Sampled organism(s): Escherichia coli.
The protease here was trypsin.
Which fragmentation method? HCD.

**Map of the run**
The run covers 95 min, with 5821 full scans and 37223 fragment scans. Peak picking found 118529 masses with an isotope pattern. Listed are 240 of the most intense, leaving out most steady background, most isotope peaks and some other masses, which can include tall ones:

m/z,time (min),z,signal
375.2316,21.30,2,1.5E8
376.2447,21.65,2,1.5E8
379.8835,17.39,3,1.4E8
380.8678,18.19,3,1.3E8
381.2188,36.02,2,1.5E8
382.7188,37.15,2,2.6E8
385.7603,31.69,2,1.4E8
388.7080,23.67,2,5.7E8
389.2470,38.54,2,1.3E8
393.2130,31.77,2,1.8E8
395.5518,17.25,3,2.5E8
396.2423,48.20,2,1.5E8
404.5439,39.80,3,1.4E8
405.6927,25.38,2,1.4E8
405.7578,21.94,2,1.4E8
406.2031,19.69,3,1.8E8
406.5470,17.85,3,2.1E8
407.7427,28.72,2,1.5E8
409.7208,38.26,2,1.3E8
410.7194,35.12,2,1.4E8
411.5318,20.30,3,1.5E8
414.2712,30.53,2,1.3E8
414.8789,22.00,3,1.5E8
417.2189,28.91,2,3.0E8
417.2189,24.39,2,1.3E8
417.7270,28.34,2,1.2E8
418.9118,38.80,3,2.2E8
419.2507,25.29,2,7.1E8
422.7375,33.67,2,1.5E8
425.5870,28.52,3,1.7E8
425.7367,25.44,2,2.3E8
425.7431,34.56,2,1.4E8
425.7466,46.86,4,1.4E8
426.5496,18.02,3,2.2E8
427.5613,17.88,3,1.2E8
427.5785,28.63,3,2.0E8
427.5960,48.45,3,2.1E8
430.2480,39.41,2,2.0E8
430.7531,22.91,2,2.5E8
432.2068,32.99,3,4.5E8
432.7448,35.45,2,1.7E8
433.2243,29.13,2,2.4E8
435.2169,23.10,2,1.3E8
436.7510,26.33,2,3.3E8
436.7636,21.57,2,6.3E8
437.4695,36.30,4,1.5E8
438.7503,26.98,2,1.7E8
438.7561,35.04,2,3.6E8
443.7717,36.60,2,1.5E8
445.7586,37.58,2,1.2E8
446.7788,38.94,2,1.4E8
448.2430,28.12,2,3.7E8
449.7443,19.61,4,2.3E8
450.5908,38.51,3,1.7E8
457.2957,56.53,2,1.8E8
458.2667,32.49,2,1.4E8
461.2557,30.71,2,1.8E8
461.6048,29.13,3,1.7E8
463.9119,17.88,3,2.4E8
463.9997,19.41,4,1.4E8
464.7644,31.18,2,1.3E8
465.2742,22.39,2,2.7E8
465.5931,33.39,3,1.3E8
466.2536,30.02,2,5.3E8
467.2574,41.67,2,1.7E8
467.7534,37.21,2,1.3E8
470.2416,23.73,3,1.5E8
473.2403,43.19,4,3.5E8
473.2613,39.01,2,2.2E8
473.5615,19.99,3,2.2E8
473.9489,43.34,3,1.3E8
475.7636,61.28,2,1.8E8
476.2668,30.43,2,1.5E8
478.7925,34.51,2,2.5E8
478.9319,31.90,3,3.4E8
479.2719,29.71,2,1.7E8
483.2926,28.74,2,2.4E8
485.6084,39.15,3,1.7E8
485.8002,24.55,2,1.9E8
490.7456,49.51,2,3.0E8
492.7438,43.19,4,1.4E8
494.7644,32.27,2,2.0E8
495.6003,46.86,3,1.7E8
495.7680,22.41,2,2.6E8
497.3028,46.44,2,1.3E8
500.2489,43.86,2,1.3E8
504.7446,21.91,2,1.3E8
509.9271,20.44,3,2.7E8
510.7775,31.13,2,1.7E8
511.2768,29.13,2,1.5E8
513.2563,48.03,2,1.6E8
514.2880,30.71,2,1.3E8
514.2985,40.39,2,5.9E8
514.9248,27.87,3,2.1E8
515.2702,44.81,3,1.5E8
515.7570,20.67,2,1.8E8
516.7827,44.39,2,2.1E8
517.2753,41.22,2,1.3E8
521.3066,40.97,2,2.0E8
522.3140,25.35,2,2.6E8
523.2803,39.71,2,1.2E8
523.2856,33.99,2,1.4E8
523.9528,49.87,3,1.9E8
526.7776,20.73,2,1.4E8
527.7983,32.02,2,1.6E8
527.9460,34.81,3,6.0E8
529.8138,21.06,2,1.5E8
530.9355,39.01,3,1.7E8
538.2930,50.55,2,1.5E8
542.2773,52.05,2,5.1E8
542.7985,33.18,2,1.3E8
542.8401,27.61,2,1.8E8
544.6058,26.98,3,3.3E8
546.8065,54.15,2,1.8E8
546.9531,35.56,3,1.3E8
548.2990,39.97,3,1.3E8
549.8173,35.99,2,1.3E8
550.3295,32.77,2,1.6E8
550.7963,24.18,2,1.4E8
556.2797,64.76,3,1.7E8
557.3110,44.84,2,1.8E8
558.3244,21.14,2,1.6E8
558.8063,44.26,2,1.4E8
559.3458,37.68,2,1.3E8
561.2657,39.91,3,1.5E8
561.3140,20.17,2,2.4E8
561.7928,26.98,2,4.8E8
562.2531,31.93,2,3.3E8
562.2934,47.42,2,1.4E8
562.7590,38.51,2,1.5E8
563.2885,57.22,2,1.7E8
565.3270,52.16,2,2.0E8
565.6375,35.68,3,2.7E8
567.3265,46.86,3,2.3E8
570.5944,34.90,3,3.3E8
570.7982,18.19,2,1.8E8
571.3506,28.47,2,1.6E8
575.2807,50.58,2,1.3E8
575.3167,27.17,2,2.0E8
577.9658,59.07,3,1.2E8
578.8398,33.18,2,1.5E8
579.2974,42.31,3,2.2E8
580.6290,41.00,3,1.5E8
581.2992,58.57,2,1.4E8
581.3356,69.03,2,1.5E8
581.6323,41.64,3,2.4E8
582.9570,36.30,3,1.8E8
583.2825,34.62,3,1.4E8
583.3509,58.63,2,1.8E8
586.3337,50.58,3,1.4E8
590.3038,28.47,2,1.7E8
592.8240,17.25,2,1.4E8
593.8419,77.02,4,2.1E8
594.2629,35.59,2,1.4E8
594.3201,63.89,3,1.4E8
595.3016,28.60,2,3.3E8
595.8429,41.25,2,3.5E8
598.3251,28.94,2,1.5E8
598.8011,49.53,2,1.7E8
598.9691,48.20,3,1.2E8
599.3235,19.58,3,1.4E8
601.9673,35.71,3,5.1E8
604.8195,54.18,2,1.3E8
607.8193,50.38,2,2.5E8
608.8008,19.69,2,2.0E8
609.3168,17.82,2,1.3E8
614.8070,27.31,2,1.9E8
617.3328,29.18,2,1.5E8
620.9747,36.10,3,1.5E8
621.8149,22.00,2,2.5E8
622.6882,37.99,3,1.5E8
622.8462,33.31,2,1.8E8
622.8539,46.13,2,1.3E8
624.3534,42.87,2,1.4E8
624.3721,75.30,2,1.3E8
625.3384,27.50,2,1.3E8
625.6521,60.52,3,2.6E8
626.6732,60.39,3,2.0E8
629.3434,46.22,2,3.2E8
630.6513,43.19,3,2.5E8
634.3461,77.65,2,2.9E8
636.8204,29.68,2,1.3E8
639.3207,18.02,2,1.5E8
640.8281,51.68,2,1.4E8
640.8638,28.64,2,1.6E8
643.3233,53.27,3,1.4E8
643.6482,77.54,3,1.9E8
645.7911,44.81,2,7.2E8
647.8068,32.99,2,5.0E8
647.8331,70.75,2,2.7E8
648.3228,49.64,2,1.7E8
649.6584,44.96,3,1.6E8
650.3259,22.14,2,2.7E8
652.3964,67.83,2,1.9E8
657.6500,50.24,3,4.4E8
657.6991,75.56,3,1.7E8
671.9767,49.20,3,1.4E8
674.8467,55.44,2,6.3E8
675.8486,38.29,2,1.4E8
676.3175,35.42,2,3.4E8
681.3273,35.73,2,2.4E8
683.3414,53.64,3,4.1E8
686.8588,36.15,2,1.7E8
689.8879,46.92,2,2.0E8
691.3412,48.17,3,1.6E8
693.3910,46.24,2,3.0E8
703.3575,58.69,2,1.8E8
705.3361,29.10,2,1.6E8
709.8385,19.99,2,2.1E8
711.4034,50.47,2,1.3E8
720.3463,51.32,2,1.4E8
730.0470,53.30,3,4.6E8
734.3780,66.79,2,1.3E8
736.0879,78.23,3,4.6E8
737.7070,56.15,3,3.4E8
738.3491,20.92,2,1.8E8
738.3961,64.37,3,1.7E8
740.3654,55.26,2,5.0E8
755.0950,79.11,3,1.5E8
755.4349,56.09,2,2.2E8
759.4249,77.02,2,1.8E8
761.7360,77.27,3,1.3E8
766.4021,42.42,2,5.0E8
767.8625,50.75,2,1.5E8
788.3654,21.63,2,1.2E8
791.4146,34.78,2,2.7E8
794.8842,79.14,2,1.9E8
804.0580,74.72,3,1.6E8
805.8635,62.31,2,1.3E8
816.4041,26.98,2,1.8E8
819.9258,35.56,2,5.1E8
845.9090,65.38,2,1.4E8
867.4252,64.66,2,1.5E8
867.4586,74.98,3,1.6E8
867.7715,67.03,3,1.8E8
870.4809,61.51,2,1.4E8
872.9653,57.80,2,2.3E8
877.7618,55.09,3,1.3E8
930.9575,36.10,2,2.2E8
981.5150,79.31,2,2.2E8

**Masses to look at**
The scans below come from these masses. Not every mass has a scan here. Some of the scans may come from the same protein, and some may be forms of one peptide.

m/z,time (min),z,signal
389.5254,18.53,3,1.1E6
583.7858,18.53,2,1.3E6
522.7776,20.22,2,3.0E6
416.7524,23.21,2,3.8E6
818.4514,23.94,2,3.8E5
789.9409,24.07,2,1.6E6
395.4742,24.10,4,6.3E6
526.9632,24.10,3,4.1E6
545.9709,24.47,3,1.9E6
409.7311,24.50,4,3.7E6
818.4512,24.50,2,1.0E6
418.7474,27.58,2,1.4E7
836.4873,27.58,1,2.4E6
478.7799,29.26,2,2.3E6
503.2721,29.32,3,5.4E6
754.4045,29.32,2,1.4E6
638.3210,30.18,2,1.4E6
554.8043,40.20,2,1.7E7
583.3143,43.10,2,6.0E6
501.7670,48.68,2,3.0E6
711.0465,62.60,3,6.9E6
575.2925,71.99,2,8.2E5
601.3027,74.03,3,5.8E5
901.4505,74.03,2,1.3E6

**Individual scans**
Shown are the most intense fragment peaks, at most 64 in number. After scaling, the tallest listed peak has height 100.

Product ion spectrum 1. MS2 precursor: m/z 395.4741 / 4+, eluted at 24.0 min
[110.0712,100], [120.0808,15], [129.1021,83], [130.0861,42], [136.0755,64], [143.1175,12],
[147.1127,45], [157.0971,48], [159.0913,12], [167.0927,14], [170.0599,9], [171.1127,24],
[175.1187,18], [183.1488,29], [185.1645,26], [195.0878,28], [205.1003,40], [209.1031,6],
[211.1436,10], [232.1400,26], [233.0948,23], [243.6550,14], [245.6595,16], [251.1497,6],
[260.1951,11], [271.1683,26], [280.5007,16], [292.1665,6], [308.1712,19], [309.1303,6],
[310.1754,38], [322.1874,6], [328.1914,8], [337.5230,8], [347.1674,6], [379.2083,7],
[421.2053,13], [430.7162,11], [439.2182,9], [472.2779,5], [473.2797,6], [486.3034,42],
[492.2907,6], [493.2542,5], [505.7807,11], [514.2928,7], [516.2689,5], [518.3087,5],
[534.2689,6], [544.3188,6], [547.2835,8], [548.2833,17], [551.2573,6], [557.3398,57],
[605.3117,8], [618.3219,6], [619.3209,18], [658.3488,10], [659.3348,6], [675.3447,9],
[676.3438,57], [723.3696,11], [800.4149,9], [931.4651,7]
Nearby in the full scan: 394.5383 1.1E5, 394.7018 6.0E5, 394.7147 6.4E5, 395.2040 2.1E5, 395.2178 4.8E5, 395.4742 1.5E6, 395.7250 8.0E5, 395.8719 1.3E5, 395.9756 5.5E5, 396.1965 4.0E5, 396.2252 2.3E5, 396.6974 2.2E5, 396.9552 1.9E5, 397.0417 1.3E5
Sequence: KVIGHLAHGNLEYK
Match confidence: 99%
Source protein: ATP synthase gamma chain (atpG, P0ABA8)
What each peak is: 110.0712 (imm. H), 129.1021 (y1-H2O), 136.0755 (imm. Y), 147.1127 (y1), 130.0861 (y1-NH3), 310.1754 (y2), 308.1712 (internal-IGH), 421.2053 (y3-H2O), 430.7162 (y7^2), 505.7807 (b10-NH3^2), 723.3696 (y6), 211.1436 (b2-NH3), 439.2182 (y3), 379.2083 (internal-GHLA), 931.4651 (y8), 514.2928 (b10^2), 309.1303 (internal-HGN), 292.1665 (y2-H2O), 322.1874 (internal-HLA), 518.3087 (b5-NH3)

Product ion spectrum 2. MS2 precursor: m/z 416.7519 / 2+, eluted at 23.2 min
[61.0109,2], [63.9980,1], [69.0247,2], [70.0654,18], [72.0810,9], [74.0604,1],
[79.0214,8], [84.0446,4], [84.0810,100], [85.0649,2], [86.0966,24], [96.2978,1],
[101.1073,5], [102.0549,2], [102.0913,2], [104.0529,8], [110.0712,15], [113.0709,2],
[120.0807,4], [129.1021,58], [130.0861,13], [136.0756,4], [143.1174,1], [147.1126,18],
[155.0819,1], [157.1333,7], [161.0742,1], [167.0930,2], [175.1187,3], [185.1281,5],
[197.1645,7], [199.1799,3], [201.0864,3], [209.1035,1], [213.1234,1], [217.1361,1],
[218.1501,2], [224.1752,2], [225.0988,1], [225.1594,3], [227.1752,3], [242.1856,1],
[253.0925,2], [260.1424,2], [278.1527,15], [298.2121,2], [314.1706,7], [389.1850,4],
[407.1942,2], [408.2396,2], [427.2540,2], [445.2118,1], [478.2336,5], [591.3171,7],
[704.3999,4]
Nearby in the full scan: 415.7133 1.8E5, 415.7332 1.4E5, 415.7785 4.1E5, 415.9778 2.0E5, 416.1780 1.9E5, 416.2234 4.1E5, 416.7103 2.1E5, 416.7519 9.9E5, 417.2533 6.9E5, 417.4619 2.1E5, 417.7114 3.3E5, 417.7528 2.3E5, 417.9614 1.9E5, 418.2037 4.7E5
Sequence: KLLAEMK
Match confidence: 99%
Source protein: ATP synthase gamma chain (atpG, P0ABA8)
What each peak is: 84.0810 (imm. K-NH3), 129.1021 (y1-H2O), 86.0966 (imm. L/I), 147.1126 (y1), 278.1527 (y2), 130.0861 (y1-NH3), 104.0529 (imm. M), 314.1706 (internal-LAE), 591.3171 (y5), 101.1073 (a1), 478.2336 (y4), 704.3999 (y6), 389.1850 (y3-H2O), 84.0446 (imm. E-H2O), 225.1594 (b2-NH3), 102.0549 (imm. E), 408.2396 (precursor-NH3^2), 260.1424 (y2-H2O), 298.2121 (internal-LLA), 407.1942 (y3), 224.1752 (b2-H2O), 427.2540 (internal-LLAE), 242.1856 (b2), 445.2118 (internal-LAEM)

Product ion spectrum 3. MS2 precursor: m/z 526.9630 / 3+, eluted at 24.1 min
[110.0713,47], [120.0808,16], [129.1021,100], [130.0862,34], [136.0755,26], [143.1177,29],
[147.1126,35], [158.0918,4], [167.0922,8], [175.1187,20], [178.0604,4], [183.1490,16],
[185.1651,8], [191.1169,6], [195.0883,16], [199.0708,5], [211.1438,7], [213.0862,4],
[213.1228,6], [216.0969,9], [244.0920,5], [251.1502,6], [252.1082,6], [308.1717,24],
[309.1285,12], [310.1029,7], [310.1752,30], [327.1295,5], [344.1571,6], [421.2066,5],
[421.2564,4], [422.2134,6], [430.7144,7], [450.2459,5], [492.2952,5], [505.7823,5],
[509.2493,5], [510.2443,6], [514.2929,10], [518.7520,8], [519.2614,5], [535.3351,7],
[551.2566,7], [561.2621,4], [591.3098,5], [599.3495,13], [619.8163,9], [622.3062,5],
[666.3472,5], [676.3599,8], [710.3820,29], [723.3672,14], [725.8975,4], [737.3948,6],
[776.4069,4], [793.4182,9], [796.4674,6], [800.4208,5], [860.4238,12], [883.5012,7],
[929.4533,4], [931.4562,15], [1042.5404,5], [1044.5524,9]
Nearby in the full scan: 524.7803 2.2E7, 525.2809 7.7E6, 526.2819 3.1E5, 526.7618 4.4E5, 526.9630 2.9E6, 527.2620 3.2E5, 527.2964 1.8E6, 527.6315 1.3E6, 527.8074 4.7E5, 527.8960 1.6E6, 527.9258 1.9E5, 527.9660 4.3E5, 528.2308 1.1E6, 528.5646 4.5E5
The same neutral mass as scan 1, at another charge and at about the same time. Recurring here: that scan's b10^2, y1, y2, y6, y7^2 and y8.
Sequence: KVIGHLAHGNLEYK
Match confidence: 99%
Source protein: ATP synthase gamma chain (atpG, P0ABA8)
What each peak is: 129.1021 (y1-H2O), 110.0713 (imm. H), 147.1126 (y1), 130.0862 (y1-NH3), 310.1752 (y2), 136.0755 (imm. Y), 308.1717 (internal-IGH), 931.4562 (y8), 723.3672 (y6), 309.1285 (internal-HGN), 860.4238 (y7), 514.2929 (b10^2), 1044.5524 (y9), 619.8163 (y11^2), 676.3599 (y12^2), 430.7144 (y7^2), 535.3351 (b5), 211.1438 (b2-NH3), 422.2134 (internal-HGNL), 505.7823 (b10-NH3^2), 591.3098 (y10^2), 666.3472 (y5), 421.2066 (y3-H2O), 725.8975 (y13^2), 421.2564 (internal-IGHL)

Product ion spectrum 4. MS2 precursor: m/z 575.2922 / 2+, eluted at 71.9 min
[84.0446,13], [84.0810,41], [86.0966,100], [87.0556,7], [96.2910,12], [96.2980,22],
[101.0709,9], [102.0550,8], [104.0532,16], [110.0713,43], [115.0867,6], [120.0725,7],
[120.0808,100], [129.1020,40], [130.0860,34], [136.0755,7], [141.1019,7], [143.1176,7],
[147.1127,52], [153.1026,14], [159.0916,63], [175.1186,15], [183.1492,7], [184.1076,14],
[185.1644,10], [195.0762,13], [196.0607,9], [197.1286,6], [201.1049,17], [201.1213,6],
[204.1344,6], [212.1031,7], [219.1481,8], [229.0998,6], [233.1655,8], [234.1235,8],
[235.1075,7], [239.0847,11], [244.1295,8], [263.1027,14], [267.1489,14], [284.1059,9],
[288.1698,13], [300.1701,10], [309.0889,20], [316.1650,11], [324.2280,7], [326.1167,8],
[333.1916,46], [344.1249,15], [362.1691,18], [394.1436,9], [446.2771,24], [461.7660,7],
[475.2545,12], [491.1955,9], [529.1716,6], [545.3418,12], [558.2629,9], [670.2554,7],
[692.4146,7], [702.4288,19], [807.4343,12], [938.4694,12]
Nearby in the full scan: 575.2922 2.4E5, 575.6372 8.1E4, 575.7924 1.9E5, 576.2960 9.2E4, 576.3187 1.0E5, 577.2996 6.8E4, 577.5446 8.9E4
Sequence: NPMDFVLWK
Match confidence: 99%
Source protein: Cysteine--tRNA ligase (cysS, Q8XCT9)
What each peak is: 120.0808 (imm. F), 86.0966 (imm. L/I), 159.0916 (imm. W), 147.1127 (y1), 333.1916 (y2), 84.0810 (imm. K-NH3), 129.1020 (y1-H2O), 130.0860 (y1-NH3), 446.2771 (y3), 362.1691 (internal-DFV), 201.1049 (internal-PM-CO), 104.0532 (imm. M), 344.1249 (internal-PMD), 263.1027 (internal-DF), 184.1076 (a2), 195.0762 (b2-NH3), 807.4343 (y6), 545.3418 (y4), 475.2545 (internal-DFVL), 938.4694 (y7), 316.1650 (y2-NH3), 300.1701 (internal-LW), 394.1436 (internal-MDF), 491.1955 (internal-PMDF), 326.1167 (b3-NH3), 235.1075 (internal-DF-CO), 212.1031 (b2), 692.4146 (y5), 87.0556 (a1), 229.0998 (internal-PM)

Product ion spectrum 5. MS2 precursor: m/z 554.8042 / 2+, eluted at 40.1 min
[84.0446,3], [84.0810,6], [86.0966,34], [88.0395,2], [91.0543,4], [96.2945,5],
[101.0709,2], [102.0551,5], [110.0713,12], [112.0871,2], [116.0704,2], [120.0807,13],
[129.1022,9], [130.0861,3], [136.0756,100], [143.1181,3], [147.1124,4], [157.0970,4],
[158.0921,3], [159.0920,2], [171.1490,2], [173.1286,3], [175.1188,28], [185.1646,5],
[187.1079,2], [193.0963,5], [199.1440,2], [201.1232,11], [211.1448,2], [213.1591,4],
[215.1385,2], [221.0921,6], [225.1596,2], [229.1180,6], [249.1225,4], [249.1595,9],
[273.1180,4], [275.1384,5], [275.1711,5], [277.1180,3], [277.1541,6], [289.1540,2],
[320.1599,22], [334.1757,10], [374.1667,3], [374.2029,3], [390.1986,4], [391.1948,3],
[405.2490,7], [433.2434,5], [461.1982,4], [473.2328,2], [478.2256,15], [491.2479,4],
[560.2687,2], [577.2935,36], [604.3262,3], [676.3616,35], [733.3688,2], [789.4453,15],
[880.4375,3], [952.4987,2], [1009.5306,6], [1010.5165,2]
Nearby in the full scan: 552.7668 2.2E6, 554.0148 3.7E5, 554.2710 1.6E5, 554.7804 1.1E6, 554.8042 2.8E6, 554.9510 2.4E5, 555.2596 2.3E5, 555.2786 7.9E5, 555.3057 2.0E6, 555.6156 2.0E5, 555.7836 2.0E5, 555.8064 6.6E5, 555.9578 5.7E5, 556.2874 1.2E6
Sequence: VGYLVVSTDR
Match confidence: 99%
Source protein: ATP synthase gamma chain (atpG, P0ABA8)
What each peak is: 136.0756 (imm. Y), 577.2935 (y5), 676.3616 (y6), 86.0966 (imm. L/I), 175.1188 (y1), 320.1599 (b3), 789.4453 (y7), 478.2256 (y4), 334.1757 (internal-GYL), 129.1022 (a2), 249.1595 (internal-YL-CO), 405.2490 (a4), 277.1541 (internal-YL), 1009.5306 (y9), 221.0921 (internal-GY), 433.2434 (b4), 185.1646 (internal-LV-CO), 193.0963 (internal-GY-CO), 157.0970 (b2), 461.1982 (y4-NH3), 213.1591 (internal-LV), 273.1180 (y2-NH3), 158.0921 (y1-NH3), 374.1667 (y3-NH3), 391.1948 (y3), 171.1490 (internal-VV-CO), 199.1440 (internal-VV), 560.2687 (y5-NH3), 289.1540 (y5^2), 187.1079 (internal-VS), 88.0395 (imm. D), 112.0871 (imm. R-NH3)

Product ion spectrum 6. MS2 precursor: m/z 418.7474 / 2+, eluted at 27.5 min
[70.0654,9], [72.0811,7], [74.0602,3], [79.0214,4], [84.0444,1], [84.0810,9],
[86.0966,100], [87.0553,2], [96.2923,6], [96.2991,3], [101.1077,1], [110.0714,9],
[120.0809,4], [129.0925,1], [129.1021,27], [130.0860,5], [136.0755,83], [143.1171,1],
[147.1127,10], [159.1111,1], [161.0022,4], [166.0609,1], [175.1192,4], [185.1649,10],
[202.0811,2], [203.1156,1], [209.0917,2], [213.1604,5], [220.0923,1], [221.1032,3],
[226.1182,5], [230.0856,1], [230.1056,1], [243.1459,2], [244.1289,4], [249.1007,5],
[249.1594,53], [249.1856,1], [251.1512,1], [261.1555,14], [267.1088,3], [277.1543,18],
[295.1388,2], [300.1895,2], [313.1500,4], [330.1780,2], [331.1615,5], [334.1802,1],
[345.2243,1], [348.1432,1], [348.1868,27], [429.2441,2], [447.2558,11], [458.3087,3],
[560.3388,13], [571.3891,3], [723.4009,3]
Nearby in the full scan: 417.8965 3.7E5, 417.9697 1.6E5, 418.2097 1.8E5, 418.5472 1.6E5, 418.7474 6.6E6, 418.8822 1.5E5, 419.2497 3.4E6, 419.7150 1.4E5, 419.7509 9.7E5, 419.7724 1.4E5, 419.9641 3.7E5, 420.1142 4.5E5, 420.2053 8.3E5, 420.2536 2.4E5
Sequence: LYIVSNK
Match confidence: 99%
Source protein: ATP synthase gamma chain (atpG, P0ABA8)
What each peak is: 86.0966 (imm. L/I), 136.0755 (imm. Y), 249.1594 (a2), 129.1021 (y1-H2O), 348.1868 (y3), 277.1543 (b2), 261.1555 (y2), 560.3388 (y5), 447.2558 (y4), 147.1127 (y1), 185.1649 (internal-IV-CO), 84.0810 (imm. K-NH3), 72.0811 (imm. V), 213.1604 (internal-IV), 331.1615 (y3-NH3), 130.0860 (y1-NH3), 244.1289 (y2-NH3), 723.4009 (y6), 87.0553 (imm. N), 429.2441 (y4-H2O), 202.0811 (internal-SN), 243.1459 (y2-H2O), 330.1780 (y3-H2O), 300.1895 (internal-IVS), 101.1077 (imm. K)

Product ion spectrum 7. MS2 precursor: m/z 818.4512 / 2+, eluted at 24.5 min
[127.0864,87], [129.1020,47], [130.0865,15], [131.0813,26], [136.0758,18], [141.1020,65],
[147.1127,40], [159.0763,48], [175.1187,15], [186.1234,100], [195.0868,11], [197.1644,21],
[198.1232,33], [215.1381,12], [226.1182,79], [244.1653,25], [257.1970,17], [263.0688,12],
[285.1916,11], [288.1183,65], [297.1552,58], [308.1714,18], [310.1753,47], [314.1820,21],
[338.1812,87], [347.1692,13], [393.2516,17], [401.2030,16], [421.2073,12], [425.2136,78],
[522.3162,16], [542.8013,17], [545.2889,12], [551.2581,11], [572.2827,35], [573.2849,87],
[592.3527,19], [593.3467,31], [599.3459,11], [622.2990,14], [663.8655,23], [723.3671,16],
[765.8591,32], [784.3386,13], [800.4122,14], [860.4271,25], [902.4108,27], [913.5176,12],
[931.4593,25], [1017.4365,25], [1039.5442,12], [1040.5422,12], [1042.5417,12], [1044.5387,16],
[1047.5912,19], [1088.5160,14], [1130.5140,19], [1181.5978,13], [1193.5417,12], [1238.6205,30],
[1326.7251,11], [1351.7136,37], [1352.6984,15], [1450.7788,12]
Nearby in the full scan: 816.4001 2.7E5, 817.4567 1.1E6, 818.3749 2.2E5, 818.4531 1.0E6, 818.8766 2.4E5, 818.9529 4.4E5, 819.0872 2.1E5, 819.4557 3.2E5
Against scan 1, the neutral mass is about 57.02 Da heavier. The peaks in common include scan 1's y1, y2, y6 and y8. Shifted by that mass, divided by the ion's charge: scan 1's b10^2 to 542.8013.
Sequence: [Carbamidomethyl]-KVIGHLAHGNLEYK
Match confidence: 60%
Competing matches: K[Carbamidomethyl]VIGHLAHGNLEYK (prob. 30%)
The site of the modification is ambiguous.
Source protein: ATP synthase gamma chain (atpG, P0ABA8)
What each peak is (first sequence): 186.1234 (b1), 129.1020 (y1-H2O), 310.1753 (y2), 147.1127 (y1), 1351.7136 (y12), 1238.6205 (y11), 860.4271 (y7), 931.4593 (y8), 663.8655 (b12^2), 592.3527 (b5), 308.1714 (internal-IGH), 136.0758 (imm. Y), 257.1970 (a2), 542.8013 (b10^2), 723.3671 (y6), 1044.5387 (y9), 130.0865 (y1-NH3), 1181.5978 (y10), 421.2073 (y3-H2O), 1450.7788 (y13), 599.3459 (b11^2), 285.1916 (b2), 1326.7251 (b12)

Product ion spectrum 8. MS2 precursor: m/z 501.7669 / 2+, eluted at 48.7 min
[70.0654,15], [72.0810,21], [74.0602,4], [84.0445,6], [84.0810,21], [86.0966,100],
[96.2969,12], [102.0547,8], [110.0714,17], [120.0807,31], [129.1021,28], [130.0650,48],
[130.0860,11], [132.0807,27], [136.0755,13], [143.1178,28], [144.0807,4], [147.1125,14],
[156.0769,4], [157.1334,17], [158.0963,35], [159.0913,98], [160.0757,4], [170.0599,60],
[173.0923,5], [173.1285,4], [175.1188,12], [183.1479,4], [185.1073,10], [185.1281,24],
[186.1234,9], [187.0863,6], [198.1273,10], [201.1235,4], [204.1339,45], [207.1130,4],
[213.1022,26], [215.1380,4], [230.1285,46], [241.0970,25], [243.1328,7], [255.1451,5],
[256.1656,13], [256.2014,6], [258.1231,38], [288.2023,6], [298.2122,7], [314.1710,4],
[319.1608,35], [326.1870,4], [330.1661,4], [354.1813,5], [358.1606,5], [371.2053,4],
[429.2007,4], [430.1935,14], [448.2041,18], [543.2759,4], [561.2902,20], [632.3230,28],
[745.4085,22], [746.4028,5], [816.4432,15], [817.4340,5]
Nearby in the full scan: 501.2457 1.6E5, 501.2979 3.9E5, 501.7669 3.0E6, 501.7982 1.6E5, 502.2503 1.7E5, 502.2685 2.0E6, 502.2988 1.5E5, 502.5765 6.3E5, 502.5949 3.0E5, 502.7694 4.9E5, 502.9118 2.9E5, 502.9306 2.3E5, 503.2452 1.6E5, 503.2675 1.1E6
Sequence: WALALEDGK
Match confidence: 99%
Source protein: Molybdopterin synthase sulfur carrier subunit (moaD, P30748)
What each peak is: 86.0966 (imm. L/I), 159.0913 (imm. W), 230.1285 (a2), 204.1339 (y2), 258.1231 (b2), 319.1608 (y3), 129.1021 (y1-H2O), 632.3230 (y6), 185.1281 (internal-AL), 745.4085 (y7), 84.0810 (imm. K-NH3), 561.2902 (y5), 448.2041 (y4), 157.1334 (internal-AL-CO), 816.4432 (y8), 430.1935 (y4-H2O), 147.1125 (y1), 256.1656 (internal-ALA), 130.0860 (y1-NH3), 186.1234 (y2-H2O), 102.0547 (imm. E), 243.1328 (internal-LE), 298.2122 (internal-LAL), 84.0445 (imm. E-H2O), 358.1606 (internal-LED), 314.1710 (internal-ALE), 371.2053 (b3), 215.1380 (internal-LE-CO), 543.2759 (y5-H2O), 429.2007 (internal-ALED)

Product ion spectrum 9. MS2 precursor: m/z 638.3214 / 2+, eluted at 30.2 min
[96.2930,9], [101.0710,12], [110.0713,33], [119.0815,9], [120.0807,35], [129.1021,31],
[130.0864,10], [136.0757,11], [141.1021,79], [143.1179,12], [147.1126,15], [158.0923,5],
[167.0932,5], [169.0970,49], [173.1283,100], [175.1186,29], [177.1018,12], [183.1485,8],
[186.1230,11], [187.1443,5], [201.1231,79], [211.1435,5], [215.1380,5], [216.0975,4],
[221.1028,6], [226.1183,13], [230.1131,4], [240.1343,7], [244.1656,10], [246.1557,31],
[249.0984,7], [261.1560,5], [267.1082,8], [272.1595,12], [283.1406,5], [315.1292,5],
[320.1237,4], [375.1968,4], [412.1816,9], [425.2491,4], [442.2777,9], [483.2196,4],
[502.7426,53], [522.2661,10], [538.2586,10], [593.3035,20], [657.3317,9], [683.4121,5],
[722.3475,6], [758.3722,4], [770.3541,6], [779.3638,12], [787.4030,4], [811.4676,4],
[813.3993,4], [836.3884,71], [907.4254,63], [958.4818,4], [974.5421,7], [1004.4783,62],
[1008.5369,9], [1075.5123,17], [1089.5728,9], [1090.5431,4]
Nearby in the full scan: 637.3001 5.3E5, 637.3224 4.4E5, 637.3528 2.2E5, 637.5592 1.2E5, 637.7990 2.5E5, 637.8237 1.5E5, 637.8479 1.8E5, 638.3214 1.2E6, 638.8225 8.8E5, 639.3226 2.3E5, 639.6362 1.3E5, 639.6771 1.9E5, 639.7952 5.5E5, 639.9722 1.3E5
Sequence: TVAPAGGEAFEAR
Match confidence: 99%
Source protein: Cysteine--tRNA ligase (cysS, Q8XCT9)
What each peak is: 173.1283 (a2), 201.1231 (b2), 141.1021 (internal-AP-CO), 836.3884 (y8), 907.4254 (y9), 1004.4783 (y10), 502.7426 (y10^2), 169.0970 (internal-AP), 120.0807 (imm. F), 246.1557 (y2), 175.1186 (y1), 593.3035 (y5), 1075.5123 (y11), 226.1183 (internal-PAG), 272.1595 (b3), 779.3638 (y7), 538.2586 (y11^2), 244.1656 (a3), 522.2661 (y4), 412.1816 (internal-PAGGE), 240.1343 (internal-APA), 722.3475 (y6), 283.1406 (internal-PAGG), 315.1292 (internal-AGGE), 158.0923 (y1-NH3), 375.1968 (y3), 483.2196 (internal-PAGGEA)

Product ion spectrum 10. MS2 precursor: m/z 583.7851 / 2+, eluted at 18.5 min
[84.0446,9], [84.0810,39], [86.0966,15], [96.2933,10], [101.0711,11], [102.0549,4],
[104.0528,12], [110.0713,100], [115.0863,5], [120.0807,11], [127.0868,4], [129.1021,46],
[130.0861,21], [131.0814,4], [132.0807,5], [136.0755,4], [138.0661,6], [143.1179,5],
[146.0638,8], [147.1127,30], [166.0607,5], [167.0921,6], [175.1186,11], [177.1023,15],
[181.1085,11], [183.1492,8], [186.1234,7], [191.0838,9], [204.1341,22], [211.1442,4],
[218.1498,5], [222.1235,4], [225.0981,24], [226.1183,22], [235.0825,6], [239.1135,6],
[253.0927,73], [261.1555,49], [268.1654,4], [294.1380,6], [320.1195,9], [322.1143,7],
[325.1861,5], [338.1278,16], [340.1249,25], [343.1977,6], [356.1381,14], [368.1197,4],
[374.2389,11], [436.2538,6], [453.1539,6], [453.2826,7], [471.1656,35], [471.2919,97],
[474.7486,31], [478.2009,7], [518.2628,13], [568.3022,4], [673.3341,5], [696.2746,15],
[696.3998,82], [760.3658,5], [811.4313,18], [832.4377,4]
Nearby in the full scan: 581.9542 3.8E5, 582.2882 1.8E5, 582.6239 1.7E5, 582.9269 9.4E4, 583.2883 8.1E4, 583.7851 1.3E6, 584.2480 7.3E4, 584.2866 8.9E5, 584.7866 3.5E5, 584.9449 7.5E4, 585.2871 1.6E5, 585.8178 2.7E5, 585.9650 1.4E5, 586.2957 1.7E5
Sequence: MSHDPQPLGGK
Match confidence: 99%
Source protein: Probable Ni/Fe-hydrogenase 2 b-type cytochrome subunit (hybB, P37180)
What each peak is: 110.0713 (imm. H), 471.2919 (y5), 696.3998 (y7), 253.0927 (internal-HD), 261.1555 (y3), 129.1021 (y1-H2O), 84.0810 (imm. K-NH3), 471.1656 (b4), 474.7486 (y9^2), 147.1127 (y1), 340.1249 (b6-NH3^2), 225.0981 (internal-SH), 226.1183 (internal-PQ), 204.1341 (y2), 130.0861 (y1-NH3), 811.4313 (y8), 338.1278 (b3-H2O), 86.0966 (imm. L/I), 696.2746 (b6), 356.1381 (b3), 518.2628 (y10^2), 104.0528 (imm. M), 374.2389 (y4), 101.0711 (imm. Q), 84.0446 (imm. Q-NH3), 191.0838 (a2), 183.1492 (internal-PL-CO), 478.2009 (internal-HDPQ), 186.1234 (y2-H2O), 436.2538 (internal-PQPL), 453.1539 (b4-H2O), 325.1861 (internal-PLGG), 268.1654 (internal-PLG), 211.1442 (internal-PL)

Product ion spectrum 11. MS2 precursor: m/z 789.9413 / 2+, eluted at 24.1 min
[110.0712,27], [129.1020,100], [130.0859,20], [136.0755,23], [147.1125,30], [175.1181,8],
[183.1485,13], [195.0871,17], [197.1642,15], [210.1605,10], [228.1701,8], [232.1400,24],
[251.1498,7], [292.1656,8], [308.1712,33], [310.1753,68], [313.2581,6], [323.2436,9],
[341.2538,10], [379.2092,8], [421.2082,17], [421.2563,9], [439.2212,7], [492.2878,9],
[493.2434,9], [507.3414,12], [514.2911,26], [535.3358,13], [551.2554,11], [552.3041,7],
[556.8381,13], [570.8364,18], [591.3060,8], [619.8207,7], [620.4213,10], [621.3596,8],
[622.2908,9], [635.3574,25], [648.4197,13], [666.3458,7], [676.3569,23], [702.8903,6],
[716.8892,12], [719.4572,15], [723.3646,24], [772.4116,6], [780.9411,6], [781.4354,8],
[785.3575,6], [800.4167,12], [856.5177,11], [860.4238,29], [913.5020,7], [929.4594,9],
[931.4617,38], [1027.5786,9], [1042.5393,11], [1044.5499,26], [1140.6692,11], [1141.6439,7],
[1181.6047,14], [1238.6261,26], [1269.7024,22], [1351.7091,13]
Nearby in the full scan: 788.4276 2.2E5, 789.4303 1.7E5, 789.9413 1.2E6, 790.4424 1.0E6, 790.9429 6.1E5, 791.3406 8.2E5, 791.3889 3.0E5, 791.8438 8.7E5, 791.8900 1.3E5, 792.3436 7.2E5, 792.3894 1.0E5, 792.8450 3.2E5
Same neutral mass as scan 1, at another charge and at about the same time. Recurring here: that scan's b10^2, y1, y2, y3, y6 and y8.
Sequence: KVIGHLAHGNLEYK
Match confidence: 99%
Source protein: ATP synthase gamma chain (atpG, P0ABA8)
What each peak is: 129.1020 (y1-H2O), 310.1753 (y2), 931.4617 (y8), 308.1712 (internal-IGH), 147.1125 (y1), 860.4238 (y7), 110.0712 (imm. H), 1044.5499 (y9), 1238.6261 (y11), 514.2911 (b10^2), 635.3574 (b12^2), 723.3646 (y6), 676.3569 (y12^2), 136.0755 (imm. Y), 1269.7024 (b12), 130.0859 (y1-NH3), 570.8364 (b11^2), 195.0871 (internal-GH), 421.2082 (y3-H2O), 719.4572 (b7), 1181.6047 (y10), 535.3358 (b5), 648.4197 (b6), 1351.7091 (y12), 716.8892 (b13^2), 507.3414 (a5), 856.5177 (b8), 1140.6692 (b11), 620.4213 (a6), 210.1605 (b2-H2O), 341.2538 (b3), 323.2436 (b3-H2O), 1027.5786 (b10), 421.2563 (internal-IGHL), 781.4354 (precursor-NH3^2), 379.2092 (internal-GHLA), 591.3060 (y10^2), 228.1701 (b2), 292.1656 (y2-H2O), 666.3458 (y5), 552.3041 (y4), 251.1498 (internal-HL), 439.2212 (y3), 619.8207 (y11^2), 313.2581 (a3), 780.9411 (precursor-H2O^2)

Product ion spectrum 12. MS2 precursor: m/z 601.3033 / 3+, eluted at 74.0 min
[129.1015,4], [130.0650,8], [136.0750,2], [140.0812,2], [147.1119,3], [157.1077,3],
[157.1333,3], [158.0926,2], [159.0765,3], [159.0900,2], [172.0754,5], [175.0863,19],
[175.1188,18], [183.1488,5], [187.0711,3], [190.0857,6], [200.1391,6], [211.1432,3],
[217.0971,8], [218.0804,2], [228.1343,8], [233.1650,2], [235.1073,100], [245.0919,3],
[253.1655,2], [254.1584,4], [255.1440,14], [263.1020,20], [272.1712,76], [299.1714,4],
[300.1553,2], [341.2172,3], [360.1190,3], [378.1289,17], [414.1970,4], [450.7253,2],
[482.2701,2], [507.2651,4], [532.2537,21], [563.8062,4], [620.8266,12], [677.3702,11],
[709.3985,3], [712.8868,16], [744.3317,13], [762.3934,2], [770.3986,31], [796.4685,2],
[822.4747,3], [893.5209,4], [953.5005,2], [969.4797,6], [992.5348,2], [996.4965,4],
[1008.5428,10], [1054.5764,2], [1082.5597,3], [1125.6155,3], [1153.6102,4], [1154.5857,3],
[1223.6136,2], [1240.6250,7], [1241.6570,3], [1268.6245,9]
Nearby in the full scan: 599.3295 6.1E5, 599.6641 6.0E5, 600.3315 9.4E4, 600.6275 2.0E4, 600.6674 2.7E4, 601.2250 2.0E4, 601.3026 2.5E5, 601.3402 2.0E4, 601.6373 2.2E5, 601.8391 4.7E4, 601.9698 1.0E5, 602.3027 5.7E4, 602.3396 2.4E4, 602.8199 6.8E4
Sequence: DFDALNILRPDMEPR
Match confidence: 99%
Source protein: Cysteine--tRNA ligase (cysS, Q8XCT9)
What each peak is: 235.1073 (a2), 272.1712 (y2), 770.3986 (y13^2), 532.2537 (y4), 263.1020 (b2), 175.1188 (y1), 378.1289 (b3), 712.8868 (y12^2), 255.1440 (y2-NH3), 744.3317 (y6), 620.8266 (y10^2), 677.3702 (y11^2), 228.1343 (internal-LN), 200.1391 (internal-LN-CO), 507.2651 (y8^2), 996.4965 (y8-NH3), 299.1714 (internal-ALN), 563.8062 (y9^2), 414.1970 (internal-DALN), 254.1584 (y2-H2O), 245.0919 (b2-H2O), 360.1190 (b3-H2O), 159.0765 (internal-DA-CO), 187.0711 (internal-DA), 341.2172 (internal-LNI), 157.1077 (y1-H2O), 1223.6136 (y10-NH3), 158.0926 (y1-NH3), 482.2701 (internal-LRPD), 300.1553 (internal-DAL), 450.7253 (y7^2)

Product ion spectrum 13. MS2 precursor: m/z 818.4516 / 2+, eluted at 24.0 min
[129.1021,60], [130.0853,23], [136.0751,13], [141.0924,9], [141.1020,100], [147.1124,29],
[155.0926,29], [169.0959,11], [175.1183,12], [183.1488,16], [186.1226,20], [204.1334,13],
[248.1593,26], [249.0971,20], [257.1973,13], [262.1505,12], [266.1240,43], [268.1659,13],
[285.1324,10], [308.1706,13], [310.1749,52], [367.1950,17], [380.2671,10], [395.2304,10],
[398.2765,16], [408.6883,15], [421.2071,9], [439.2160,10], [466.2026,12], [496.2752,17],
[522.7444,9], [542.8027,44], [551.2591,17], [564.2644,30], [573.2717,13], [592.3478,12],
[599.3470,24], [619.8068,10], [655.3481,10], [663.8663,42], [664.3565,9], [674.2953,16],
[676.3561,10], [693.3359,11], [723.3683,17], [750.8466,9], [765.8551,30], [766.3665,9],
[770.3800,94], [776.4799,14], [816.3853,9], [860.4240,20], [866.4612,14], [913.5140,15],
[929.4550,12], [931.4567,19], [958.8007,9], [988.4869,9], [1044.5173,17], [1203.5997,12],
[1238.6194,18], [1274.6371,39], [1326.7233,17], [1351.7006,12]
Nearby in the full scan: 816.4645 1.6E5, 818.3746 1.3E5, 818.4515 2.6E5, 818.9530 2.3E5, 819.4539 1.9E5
Relative to scan 11, the neutral mass is about 57.02 Da heavier. Recurring here: scan 11's y3, y6, y7, y8, y11, y11^2, y12 and y12^2. Shifted by that mass, divided by the ion's charge: that scan's b3 to 398.2765, b5 to 592.3478, b7 to 776.4799, b10^2 to 542.8027, b11^2 to 599.3470.
Sequence: [Carbamidomethyl]-KVIGHLAHGNLEYK
Match confidence: 65%
Competing matches: K[Carbamidomethyl]VIGHLAHGNLEYK (prob. 25%)
The site of the modification is ambiguous.
Source protein: ATP synthase gamma chain (atpG, P0ABA8)
What each peak is (first sequence): 129.1021 (y1-H2O), 310.1749 (y2), 542.8027 (b10^2), 266.1240 (internal-AHG), 663.8663 (b12^2), 147.1124 (y1), 599.3470 (b11^2), 130.0853 (y1-NH3), 860.4240 (y7), 186.1226 (b1), 931.4567 (y8), 1238.6194 (y11), 723.3683 (y6), 1326.7233 (b12), 398.2765 (b3), 776.4799 (b7), 308.1706 (internal-IGH), 268.1659 (b2-NH3), 257.1973 (a2), 136.0751 (imm. Y), 592.3478 (b5), 1351.7006 (y12), 655.3481 (b12-NH3^2), 380.2671 (b3-H2O), 619.8068 (y11^2), 439.2160 (y3), 676.3561 (y12^2), 421.2071 (y3-H2O)

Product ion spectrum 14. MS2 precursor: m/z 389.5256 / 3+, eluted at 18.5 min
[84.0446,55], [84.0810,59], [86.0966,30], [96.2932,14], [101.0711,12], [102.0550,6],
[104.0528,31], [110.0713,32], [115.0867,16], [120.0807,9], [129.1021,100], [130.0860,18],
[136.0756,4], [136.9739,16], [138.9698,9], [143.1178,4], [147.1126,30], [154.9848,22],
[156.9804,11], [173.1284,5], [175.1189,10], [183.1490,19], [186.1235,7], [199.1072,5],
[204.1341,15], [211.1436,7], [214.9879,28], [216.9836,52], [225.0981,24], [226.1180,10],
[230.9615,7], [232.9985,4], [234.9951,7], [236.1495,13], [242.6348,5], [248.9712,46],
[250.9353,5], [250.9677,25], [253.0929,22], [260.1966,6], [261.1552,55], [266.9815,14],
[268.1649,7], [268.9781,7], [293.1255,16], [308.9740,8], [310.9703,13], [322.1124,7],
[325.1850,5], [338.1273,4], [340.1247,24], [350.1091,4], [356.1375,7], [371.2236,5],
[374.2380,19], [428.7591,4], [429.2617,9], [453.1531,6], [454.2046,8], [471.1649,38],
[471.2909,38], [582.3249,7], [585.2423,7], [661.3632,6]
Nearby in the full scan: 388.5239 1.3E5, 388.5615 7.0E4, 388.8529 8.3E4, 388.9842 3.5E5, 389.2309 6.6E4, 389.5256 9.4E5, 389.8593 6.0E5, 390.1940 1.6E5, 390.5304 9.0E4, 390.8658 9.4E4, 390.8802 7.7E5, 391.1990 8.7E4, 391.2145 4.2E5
The same neutral mass as scan 10, in a different charge state and at about the same time. Shared peaks include that scan's b3, b4, y1, y2, y3, y4 and y5.
Sequence: MSHDPQPLGGK
Match confidence: 99%
Source protein: Probable Ni/Fe-hydrogenase 2 b-type cytochrome subunit (hybB, P37180)
What each peak is: 129.1021 (y1-H2O), 84.0810 (imm. K-NH3), 84.0446 (imm. Q-NH3), 261.1552 (y3), 471.1649 (b4), 471.2909 (y5), 110.0713 (imm. H), 104.0528 (imm. M), 86.0966 (imm. L/I), 147.1126 (y1), 340.1247 (b6-NH3^2), 374.2380 (y4), 130.0860 (y1-NH3), 204.1341 (y2), 236.1495 (y5^2), 101.0711 (imm. Q), 186.1235 (y2-H2O), 582.3249 (y6-NH3), 268.1649 (internal-PLG), 356.1375 (b3), 453.1531 (b4-H2O), 325.1850 (internal-PLGG), 338.1273 (b3-H2O)

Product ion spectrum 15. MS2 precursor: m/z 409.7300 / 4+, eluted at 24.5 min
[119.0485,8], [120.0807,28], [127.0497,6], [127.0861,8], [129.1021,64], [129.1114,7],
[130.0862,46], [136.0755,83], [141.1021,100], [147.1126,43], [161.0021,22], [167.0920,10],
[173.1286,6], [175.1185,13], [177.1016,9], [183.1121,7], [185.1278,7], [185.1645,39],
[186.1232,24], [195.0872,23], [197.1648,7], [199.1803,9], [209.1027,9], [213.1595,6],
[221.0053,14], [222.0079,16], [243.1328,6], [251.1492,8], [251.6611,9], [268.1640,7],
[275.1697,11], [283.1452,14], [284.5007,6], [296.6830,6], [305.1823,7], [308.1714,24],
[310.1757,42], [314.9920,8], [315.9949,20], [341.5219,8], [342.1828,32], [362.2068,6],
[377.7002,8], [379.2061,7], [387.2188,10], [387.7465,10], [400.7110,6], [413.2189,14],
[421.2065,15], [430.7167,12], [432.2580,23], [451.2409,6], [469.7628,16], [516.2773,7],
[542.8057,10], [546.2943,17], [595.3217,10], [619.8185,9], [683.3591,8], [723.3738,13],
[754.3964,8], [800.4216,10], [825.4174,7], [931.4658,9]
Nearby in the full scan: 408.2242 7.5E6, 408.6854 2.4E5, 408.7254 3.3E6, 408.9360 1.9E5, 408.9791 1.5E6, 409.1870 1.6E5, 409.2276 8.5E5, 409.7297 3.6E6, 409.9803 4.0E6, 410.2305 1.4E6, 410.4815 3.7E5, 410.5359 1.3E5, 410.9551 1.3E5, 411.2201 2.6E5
Against scan 11, this peptide measures about 57.02 Da heavier. Recurring here: that scan's y1, y2, y6, y8 and y11^2. Moved by the same mass, divided by the ion's charge: scan 11's b10^2 to 542.8057.
Sequence: [Carbamidomethyl]-KVIGHLAHGNLEYK
Match confidence: 65%
Competing matches: K[Carbamidomethyl]VIGHLAHGNLEYK (prob. 10%)
The site of the modification is ambiguous.
Source protein: ATP synthase gamma chain (atpG, P0ABA8), if the peptide is right
What each peak is (first sequence): 136.0755 (imm. Y), 129.1021 (y1-H2O), 130.0862 (y1-NH3), 147.1126 (y1), 310.1757 (y2), 186.1232 (b1), 308.1714 (internal-IGH), 421.2065 (y3-H2O), 723.3738 (y6), 430.7167 (y7^2), 542.8057 (b10^2), 931.4658 (y8), 619.8185 (y11^2), 305.1823 (b8^3), 379.2061 (internal-GHLA), 268.1640 (b2-NH3), 362.2068 (b10^3), 451.2409 (y12^3), 296.6830 (b5^2)

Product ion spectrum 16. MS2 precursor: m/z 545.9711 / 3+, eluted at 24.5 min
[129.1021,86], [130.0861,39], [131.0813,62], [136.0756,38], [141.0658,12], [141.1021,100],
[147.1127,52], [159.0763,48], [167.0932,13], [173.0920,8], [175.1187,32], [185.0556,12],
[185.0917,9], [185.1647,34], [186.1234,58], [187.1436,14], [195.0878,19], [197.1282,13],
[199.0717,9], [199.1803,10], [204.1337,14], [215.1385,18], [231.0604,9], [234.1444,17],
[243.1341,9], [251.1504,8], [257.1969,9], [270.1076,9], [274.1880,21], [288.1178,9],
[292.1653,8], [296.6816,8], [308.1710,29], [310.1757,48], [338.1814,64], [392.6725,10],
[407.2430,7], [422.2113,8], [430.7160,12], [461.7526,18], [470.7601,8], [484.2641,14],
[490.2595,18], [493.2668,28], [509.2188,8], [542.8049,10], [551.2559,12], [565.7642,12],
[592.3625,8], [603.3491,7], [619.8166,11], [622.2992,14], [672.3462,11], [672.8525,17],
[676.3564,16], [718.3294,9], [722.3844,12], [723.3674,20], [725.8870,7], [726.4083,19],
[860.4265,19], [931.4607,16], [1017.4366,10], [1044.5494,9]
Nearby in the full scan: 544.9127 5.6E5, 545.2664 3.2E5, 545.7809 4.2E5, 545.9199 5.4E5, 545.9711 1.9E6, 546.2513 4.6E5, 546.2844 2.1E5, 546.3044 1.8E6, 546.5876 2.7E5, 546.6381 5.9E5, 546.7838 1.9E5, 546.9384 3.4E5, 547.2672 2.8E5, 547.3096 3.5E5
Compared with scan 11, this peptide measures about 57.02 Da heavier. Recurring here: that scan's y1, y2, y6, y7, y8, y9, y11^2 and y12^2. Moved by the same mass, divided by the ion's charge: scan 11's b5 to 592.3625, b10^2 to 542.8049.
Sequence: [Carbamidomethyl]-KVIGHLAHGNLEYK
Match confidence: 50%
Competing matches: K[Carbamidomethyl]VIGHLAHGNLEYK (prob. 35%)
The site of the modification is ambiguous.
Source protein: ATP synthase gamma chain (atpG, P0ABA8)
What each peak is (first sequence): 129.1021 (y1-H2O), 186.1234 (b1), 147.1127 (y1), 310.1757 (y2), 130.0861 (y1-NH3), 136.0756 (imm. Y), 308.1710 (internal-IGH), 723.3674 (y6), 860.4265 (y7), 676.3564 (y12^2), 931.4607 (y8), 484.2641 (y13^3), 430.7160 (y7^2), 619.8166 (y11^2), 542.8049 (b10^2), 257.1969 (a2), 1044.5494 (y9), 292.1653 (y2-H2O), 592.3625 (b5), 296.6816 (b5^2), 422.2113 (internal-HGNL), 725.8870 (y13^2), 407.2430 (internal-VIGH)

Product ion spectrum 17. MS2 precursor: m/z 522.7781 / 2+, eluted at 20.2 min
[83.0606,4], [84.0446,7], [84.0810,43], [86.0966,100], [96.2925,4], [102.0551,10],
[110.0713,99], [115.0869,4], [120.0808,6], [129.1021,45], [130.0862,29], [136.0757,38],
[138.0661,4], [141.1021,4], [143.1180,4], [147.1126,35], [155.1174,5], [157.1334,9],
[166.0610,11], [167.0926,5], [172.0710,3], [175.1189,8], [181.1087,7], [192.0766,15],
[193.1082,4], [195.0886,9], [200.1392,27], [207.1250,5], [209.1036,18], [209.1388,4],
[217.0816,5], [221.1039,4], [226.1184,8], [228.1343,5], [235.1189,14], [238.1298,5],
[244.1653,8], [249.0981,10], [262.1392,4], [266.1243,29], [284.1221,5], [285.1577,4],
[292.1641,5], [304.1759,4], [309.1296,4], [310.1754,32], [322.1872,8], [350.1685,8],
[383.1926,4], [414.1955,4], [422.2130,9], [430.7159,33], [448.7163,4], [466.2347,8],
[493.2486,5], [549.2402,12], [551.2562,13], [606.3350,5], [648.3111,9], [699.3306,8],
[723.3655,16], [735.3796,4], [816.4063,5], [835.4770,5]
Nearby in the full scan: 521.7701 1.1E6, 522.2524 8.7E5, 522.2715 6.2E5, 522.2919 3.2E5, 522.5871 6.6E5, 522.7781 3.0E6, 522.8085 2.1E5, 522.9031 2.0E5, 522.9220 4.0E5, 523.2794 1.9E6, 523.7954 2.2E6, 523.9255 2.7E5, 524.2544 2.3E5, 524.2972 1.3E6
Against scan 3, this peptide measures about 534.33 Da lighter. Shared peaks include scan 3's y1, y2, y6 and y7^2.
Sequence: LAHGNLEYK
Match confidence: 99%
Source protein: ATP synthase gamma chain (atpG, P0ABA8)
What each peak is: 86.0966 (imm. L/I), 110.0713 (imm. H), 129.1021 (y1-H2O), 84.0810 (imm. K-NH3), 136.0757 (imm. Y), 147.1126 (y1), 430.7159 (y7^2), 310.1754 (y2), 266.1243 (internal-AHG), 130.0862 (y1-NH3), 200.1392 (internal-NL-CO), 209.1036 (internal-AH), 723.3655 (y6), 102.0551 (imm. E), 195.0886 (internal-HG), 422.2130 (internal-HGNL), 157.1334 (a2), 322.1872 (b3), 466.2347 (y8^2), 84.0446 (imm. E-H2O), 181.1087 (internal-AH-CO), 292.1641 (y2-H2O), 228.1343 (internal-NL), 606.3350 (b6), 167.0926 (internal-HG-CO), 493.2486 (b5), 304.1759 (b3-H2O), 735.3796 (b7), 309.1296 (internal-HGN), 414.1955 (internal-GNLE), 285.1577 (internal-GNL), 172.0710 (internal-GN)

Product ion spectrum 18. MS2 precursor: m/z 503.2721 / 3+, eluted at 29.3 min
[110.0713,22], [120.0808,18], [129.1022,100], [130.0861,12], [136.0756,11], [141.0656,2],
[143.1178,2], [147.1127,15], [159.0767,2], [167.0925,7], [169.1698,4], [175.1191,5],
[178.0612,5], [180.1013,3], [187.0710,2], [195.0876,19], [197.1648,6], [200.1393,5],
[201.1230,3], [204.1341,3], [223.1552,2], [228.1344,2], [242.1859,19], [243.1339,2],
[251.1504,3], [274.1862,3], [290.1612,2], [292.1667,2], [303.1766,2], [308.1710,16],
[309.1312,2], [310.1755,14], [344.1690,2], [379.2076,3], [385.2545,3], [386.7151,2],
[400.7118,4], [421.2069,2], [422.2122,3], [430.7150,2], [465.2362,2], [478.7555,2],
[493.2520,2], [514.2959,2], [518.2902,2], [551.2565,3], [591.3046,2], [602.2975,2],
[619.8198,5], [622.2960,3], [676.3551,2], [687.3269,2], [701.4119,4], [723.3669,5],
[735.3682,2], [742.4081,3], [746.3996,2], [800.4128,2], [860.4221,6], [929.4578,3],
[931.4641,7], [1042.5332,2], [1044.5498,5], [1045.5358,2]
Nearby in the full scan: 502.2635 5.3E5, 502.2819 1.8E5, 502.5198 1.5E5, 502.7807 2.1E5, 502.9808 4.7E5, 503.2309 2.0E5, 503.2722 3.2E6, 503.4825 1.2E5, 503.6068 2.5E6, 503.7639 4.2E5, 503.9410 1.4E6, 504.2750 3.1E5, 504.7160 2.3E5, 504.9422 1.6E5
Compared with scan 3, the neutral mass is about 71.07 Da lighter. Shared peaks include scan 3's y6, y7, y7^2, y8, y9, y10^2, y11^2 and y12^2. Moved by the same mass, divided by the ion's charge: that scan's b10^2 to 478.7555 (b9^2 here).
Sequence: [Carbamidomethyl]-VIGHLAHGNLEYK
Match confidence: 85%
Source protein: ATP synthase gamma chain (atpG, P0ABA8)
What each peak is: 129.1022 (a1), 110.0713 (imm. H), 242.1859 (a2), 195.0876 (internal-GH), 308.1710 (internal-IGH), 147.1127 (y1), 310.1755 (y2), 130.0861 (y1-NH3), 136.0756 (imm. Y), 167.0925 (internal-GH-CO), 931.4641 (y8), 860.4221 (y7), 723.3669 (y6), 200.1393 (internal-NL-CO), 619.8198 (y11^2), 1044.5498 (y9), 379.2076 (internal-GHLA), 251.1504 (internal-HL), 422.2122 (internal-HGNL), 676.3551 (y12^2), 243.1339 (internal-LE), 430.7150 (y7^2), 591.3046 (y10^2), 421.2069 (y3-H2O), 478.7555 (b9^2), 228.1344 (internal-NL), 292.1667 (y2-H2O), 223.1552 (internal-HL-CO), 309.1312 (internal-HGN)

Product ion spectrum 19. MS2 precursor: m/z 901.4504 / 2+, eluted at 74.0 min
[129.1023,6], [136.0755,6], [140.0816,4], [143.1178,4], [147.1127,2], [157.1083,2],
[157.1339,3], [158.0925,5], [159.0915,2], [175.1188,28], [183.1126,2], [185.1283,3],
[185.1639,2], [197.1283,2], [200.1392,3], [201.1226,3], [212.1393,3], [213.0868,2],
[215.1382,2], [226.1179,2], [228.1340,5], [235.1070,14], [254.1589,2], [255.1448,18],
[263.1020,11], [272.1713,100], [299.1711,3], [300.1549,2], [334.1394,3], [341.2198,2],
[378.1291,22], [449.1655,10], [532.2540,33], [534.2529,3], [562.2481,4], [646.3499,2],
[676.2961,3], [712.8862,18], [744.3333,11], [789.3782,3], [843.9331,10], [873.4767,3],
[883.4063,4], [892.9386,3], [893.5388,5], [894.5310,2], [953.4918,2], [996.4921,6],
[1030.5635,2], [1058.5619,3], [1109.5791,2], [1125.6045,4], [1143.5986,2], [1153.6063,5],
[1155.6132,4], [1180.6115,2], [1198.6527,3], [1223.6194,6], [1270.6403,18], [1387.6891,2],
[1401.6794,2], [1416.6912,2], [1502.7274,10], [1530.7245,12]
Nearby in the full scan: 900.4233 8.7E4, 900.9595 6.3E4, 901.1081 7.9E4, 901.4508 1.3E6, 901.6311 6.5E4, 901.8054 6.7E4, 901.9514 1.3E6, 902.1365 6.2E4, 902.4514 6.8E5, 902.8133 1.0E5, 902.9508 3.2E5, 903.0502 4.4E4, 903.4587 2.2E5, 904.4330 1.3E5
The same neutral mass as scan 12, at another charge and at about the same time. Recurring here: scan 12's b2, b3, y1, y2, y4, y6 and y12^2.
Sequence: DFDALNILRPDMEPR
Match confidence: 99%
Source protein: Cysteine--tRNA ligase (cysS, Q8XCT9)
What each peak is: 272.1713 (y2), 532.2540 (y4), 175.1188 (y1), 378.1291 (b3), 1270.6403 (b11), 255.1448 (y2-NH3), 712.8862 (y12^2), 235.1070 (a2), 1530.7245 (b13), 744.3333 (y6), 263.1020 (b2), 1502.7274 (a13), 449.1655 (b4), 843.9331 (y14^2), 1223.6194 (y10-NH3), 996.4921 (y8-NH3), 228.1340 (internal-LN), 158.0925 (y1-NH3), 562.2481 (b5), 1155.6132 (b10), 883.4063 (y7-NH3), 200.1392 (internal-LN-CO), 1058.5619 (b9), 299.1711 (internal-ALN), 789.3782 (b7), 185.1283 (internal-AL), 676.2961 (b6), 892.9386 (precursor-NH3^2), 534.2529 (a5), 157.1339 (internal-AL-CO), 334.1394 (internal-FDA), 213.0868 (internal-PD), 254.1589 (y2-H2O), 1401.6794 (b12), 1109.5791 (y9-NH3), 157.1083 (y1-H2O), 300.1549 (internal-DAL), 341.2198 (internal-LNI), 1030.5635 (a9)

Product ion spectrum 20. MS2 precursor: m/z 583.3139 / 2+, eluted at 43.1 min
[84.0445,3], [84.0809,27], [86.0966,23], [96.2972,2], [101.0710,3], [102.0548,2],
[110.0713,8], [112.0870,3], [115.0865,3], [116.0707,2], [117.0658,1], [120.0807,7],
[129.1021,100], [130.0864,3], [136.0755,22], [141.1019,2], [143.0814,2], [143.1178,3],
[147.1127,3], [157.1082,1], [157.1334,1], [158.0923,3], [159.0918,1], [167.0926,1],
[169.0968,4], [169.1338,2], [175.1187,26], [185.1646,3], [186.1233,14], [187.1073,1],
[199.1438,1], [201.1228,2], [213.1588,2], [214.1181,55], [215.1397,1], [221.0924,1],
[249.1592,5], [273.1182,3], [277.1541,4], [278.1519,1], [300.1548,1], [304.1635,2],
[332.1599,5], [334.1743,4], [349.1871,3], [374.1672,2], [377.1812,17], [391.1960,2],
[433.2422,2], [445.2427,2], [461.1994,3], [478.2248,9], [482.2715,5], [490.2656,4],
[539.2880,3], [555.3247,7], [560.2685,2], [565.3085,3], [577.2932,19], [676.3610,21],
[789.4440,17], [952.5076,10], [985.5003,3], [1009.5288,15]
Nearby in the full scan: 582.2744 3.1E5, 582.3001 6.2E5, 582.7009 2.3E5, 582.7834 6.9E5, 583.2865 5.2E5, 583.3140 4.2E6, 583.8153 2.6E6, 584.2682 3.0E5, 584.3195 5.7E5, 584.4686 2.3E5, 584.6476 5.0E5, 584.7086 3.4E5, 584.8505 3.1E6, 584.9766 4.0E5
Compared with scan 5, this peptide measures about 57.02 Da heavier. The peaks in common include scan 5's y1, y3, y4, y5, y6, y7 and y9. Shifted by that mass: scan 5's b2 to 214.1181, b3 to 377.1812, b4 to 490.2656.
Sequence: [Carbamidomethyl]-VGYLVVSTDR
Match confidence: 90%
Source protein: ATP synthase gamma chain (atpG, P0ABA8)
What each peak is: 129.1021 (a1), 214.1181 (b2), 175.1187 (y1), 86.0966 (imm. L/I), 136.0755 (imm. Y), 676.3610 (y6), 577.2932 (y5), 377.1812 (b3), 789.4440 (y7), 1009.5288 (y9), 186.1233 (a2), 952.5076 (y8), 478.2248 (y4), 249.1592 (internal-YL-CO), 490.2656 (b4), 169.0968 (internal-VS-H2O), 334.1743 (internal-GYL), 277.1541 (internal-YL), 273.1182 (y2-NH3), 461.1994 (y4-NH3), 158.0923 (y1-NH3), 349.1871 (a3), 185.1646 (internal-LV-CO), 112.0870 (imm. R-NH3), 213.1588 (internal-LV), 374.1672 (y3-NH3), 560.2685 (y5-NH3), 391.1960 (y3), 433.2422 (internal-GYLV), 187.1073 (internal-VS), 199.1438 (internal-VV), 157.1082 (y1-H2O), 221.0924 (internal-GY)

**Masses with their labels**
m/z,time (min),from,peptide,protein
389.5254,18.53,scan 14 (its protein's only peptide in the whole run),MSHDPQPLGGK,hybB (rests on one peptide)
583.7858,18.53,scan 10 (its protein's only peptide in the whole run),MSHDPQPLGGK,hybB (rests on one peptide)
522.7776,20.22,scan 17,LAHGNLEYK,atpG
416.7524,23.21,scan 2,KLLAEMK,atpG
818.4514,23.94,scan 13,[Carbamidomethyl]-KVIGHLAHGNLEYK (site uncertain),atpG
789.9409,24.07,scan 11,KVIGHLAHGNLEYK,atpG
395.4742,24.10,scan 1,KVIGHLAHGNLEYK,atpG
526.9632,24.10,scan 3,KVIGHLAHGNLEYK,atpG
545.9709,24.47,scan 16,[Carbamidomethyl]-KVIGHLAHGNLEYK (site uncertain),atpG
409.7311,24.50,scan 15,[Carbamidomethyl]-KVIGHLAHGNLEYK (uncertain),"atpG, if the peptide is right"
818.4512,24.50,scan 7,[Carbamidomethyl]-KVIGHLAHGNLEYK (site uncertain),atpG
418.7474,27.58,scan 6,LYIVSNK,atpG
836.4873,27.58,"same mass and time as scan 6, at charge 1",LYIVSNK,atpG
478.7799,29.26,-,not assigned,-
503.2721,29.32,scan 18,[Carbamidomethyl]-VIGHLAHGNLEYK,atpG
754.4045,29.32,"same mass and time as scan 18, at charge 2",[Carbamidomethyl]-VIGHLAHGNLEYK,atpG
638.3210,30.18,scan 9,TVAPAGGEAFEAR,cysS
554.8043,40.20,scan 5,VGYLVVSTDR,atpG
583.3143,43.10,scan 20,[Carbamidomethyl]-VGYLVVSTDR,atpG
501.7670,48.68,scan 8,WALALEDGK,moaD
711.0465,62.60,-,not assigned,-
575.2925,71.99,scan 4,NPMDFVLWK,cysS
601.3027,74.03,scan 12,DFDALNILRPDMEPR,cysS
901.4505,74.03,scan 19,DFDALNILRPDMEPR,cysS

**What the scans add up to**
- Scans 1, 2, 3, 5, 6, 7, 11, 13, 16, 17, 18 and 20: 6 peptides of ATP synthase gamma chain (atpG, P0ABA8). These scans cover residues 51-64, 76-85, 98-104 and 168-174 of its 287 residues. Scan 15 may belong here too.
- Scans 4, 9, 12 and 19: 3 peptides of Cysteine--tRNA ligase (cysS, Q8XCT9). These scans cover residues 99-113, 177-185 and 329-341 of its 461 residues.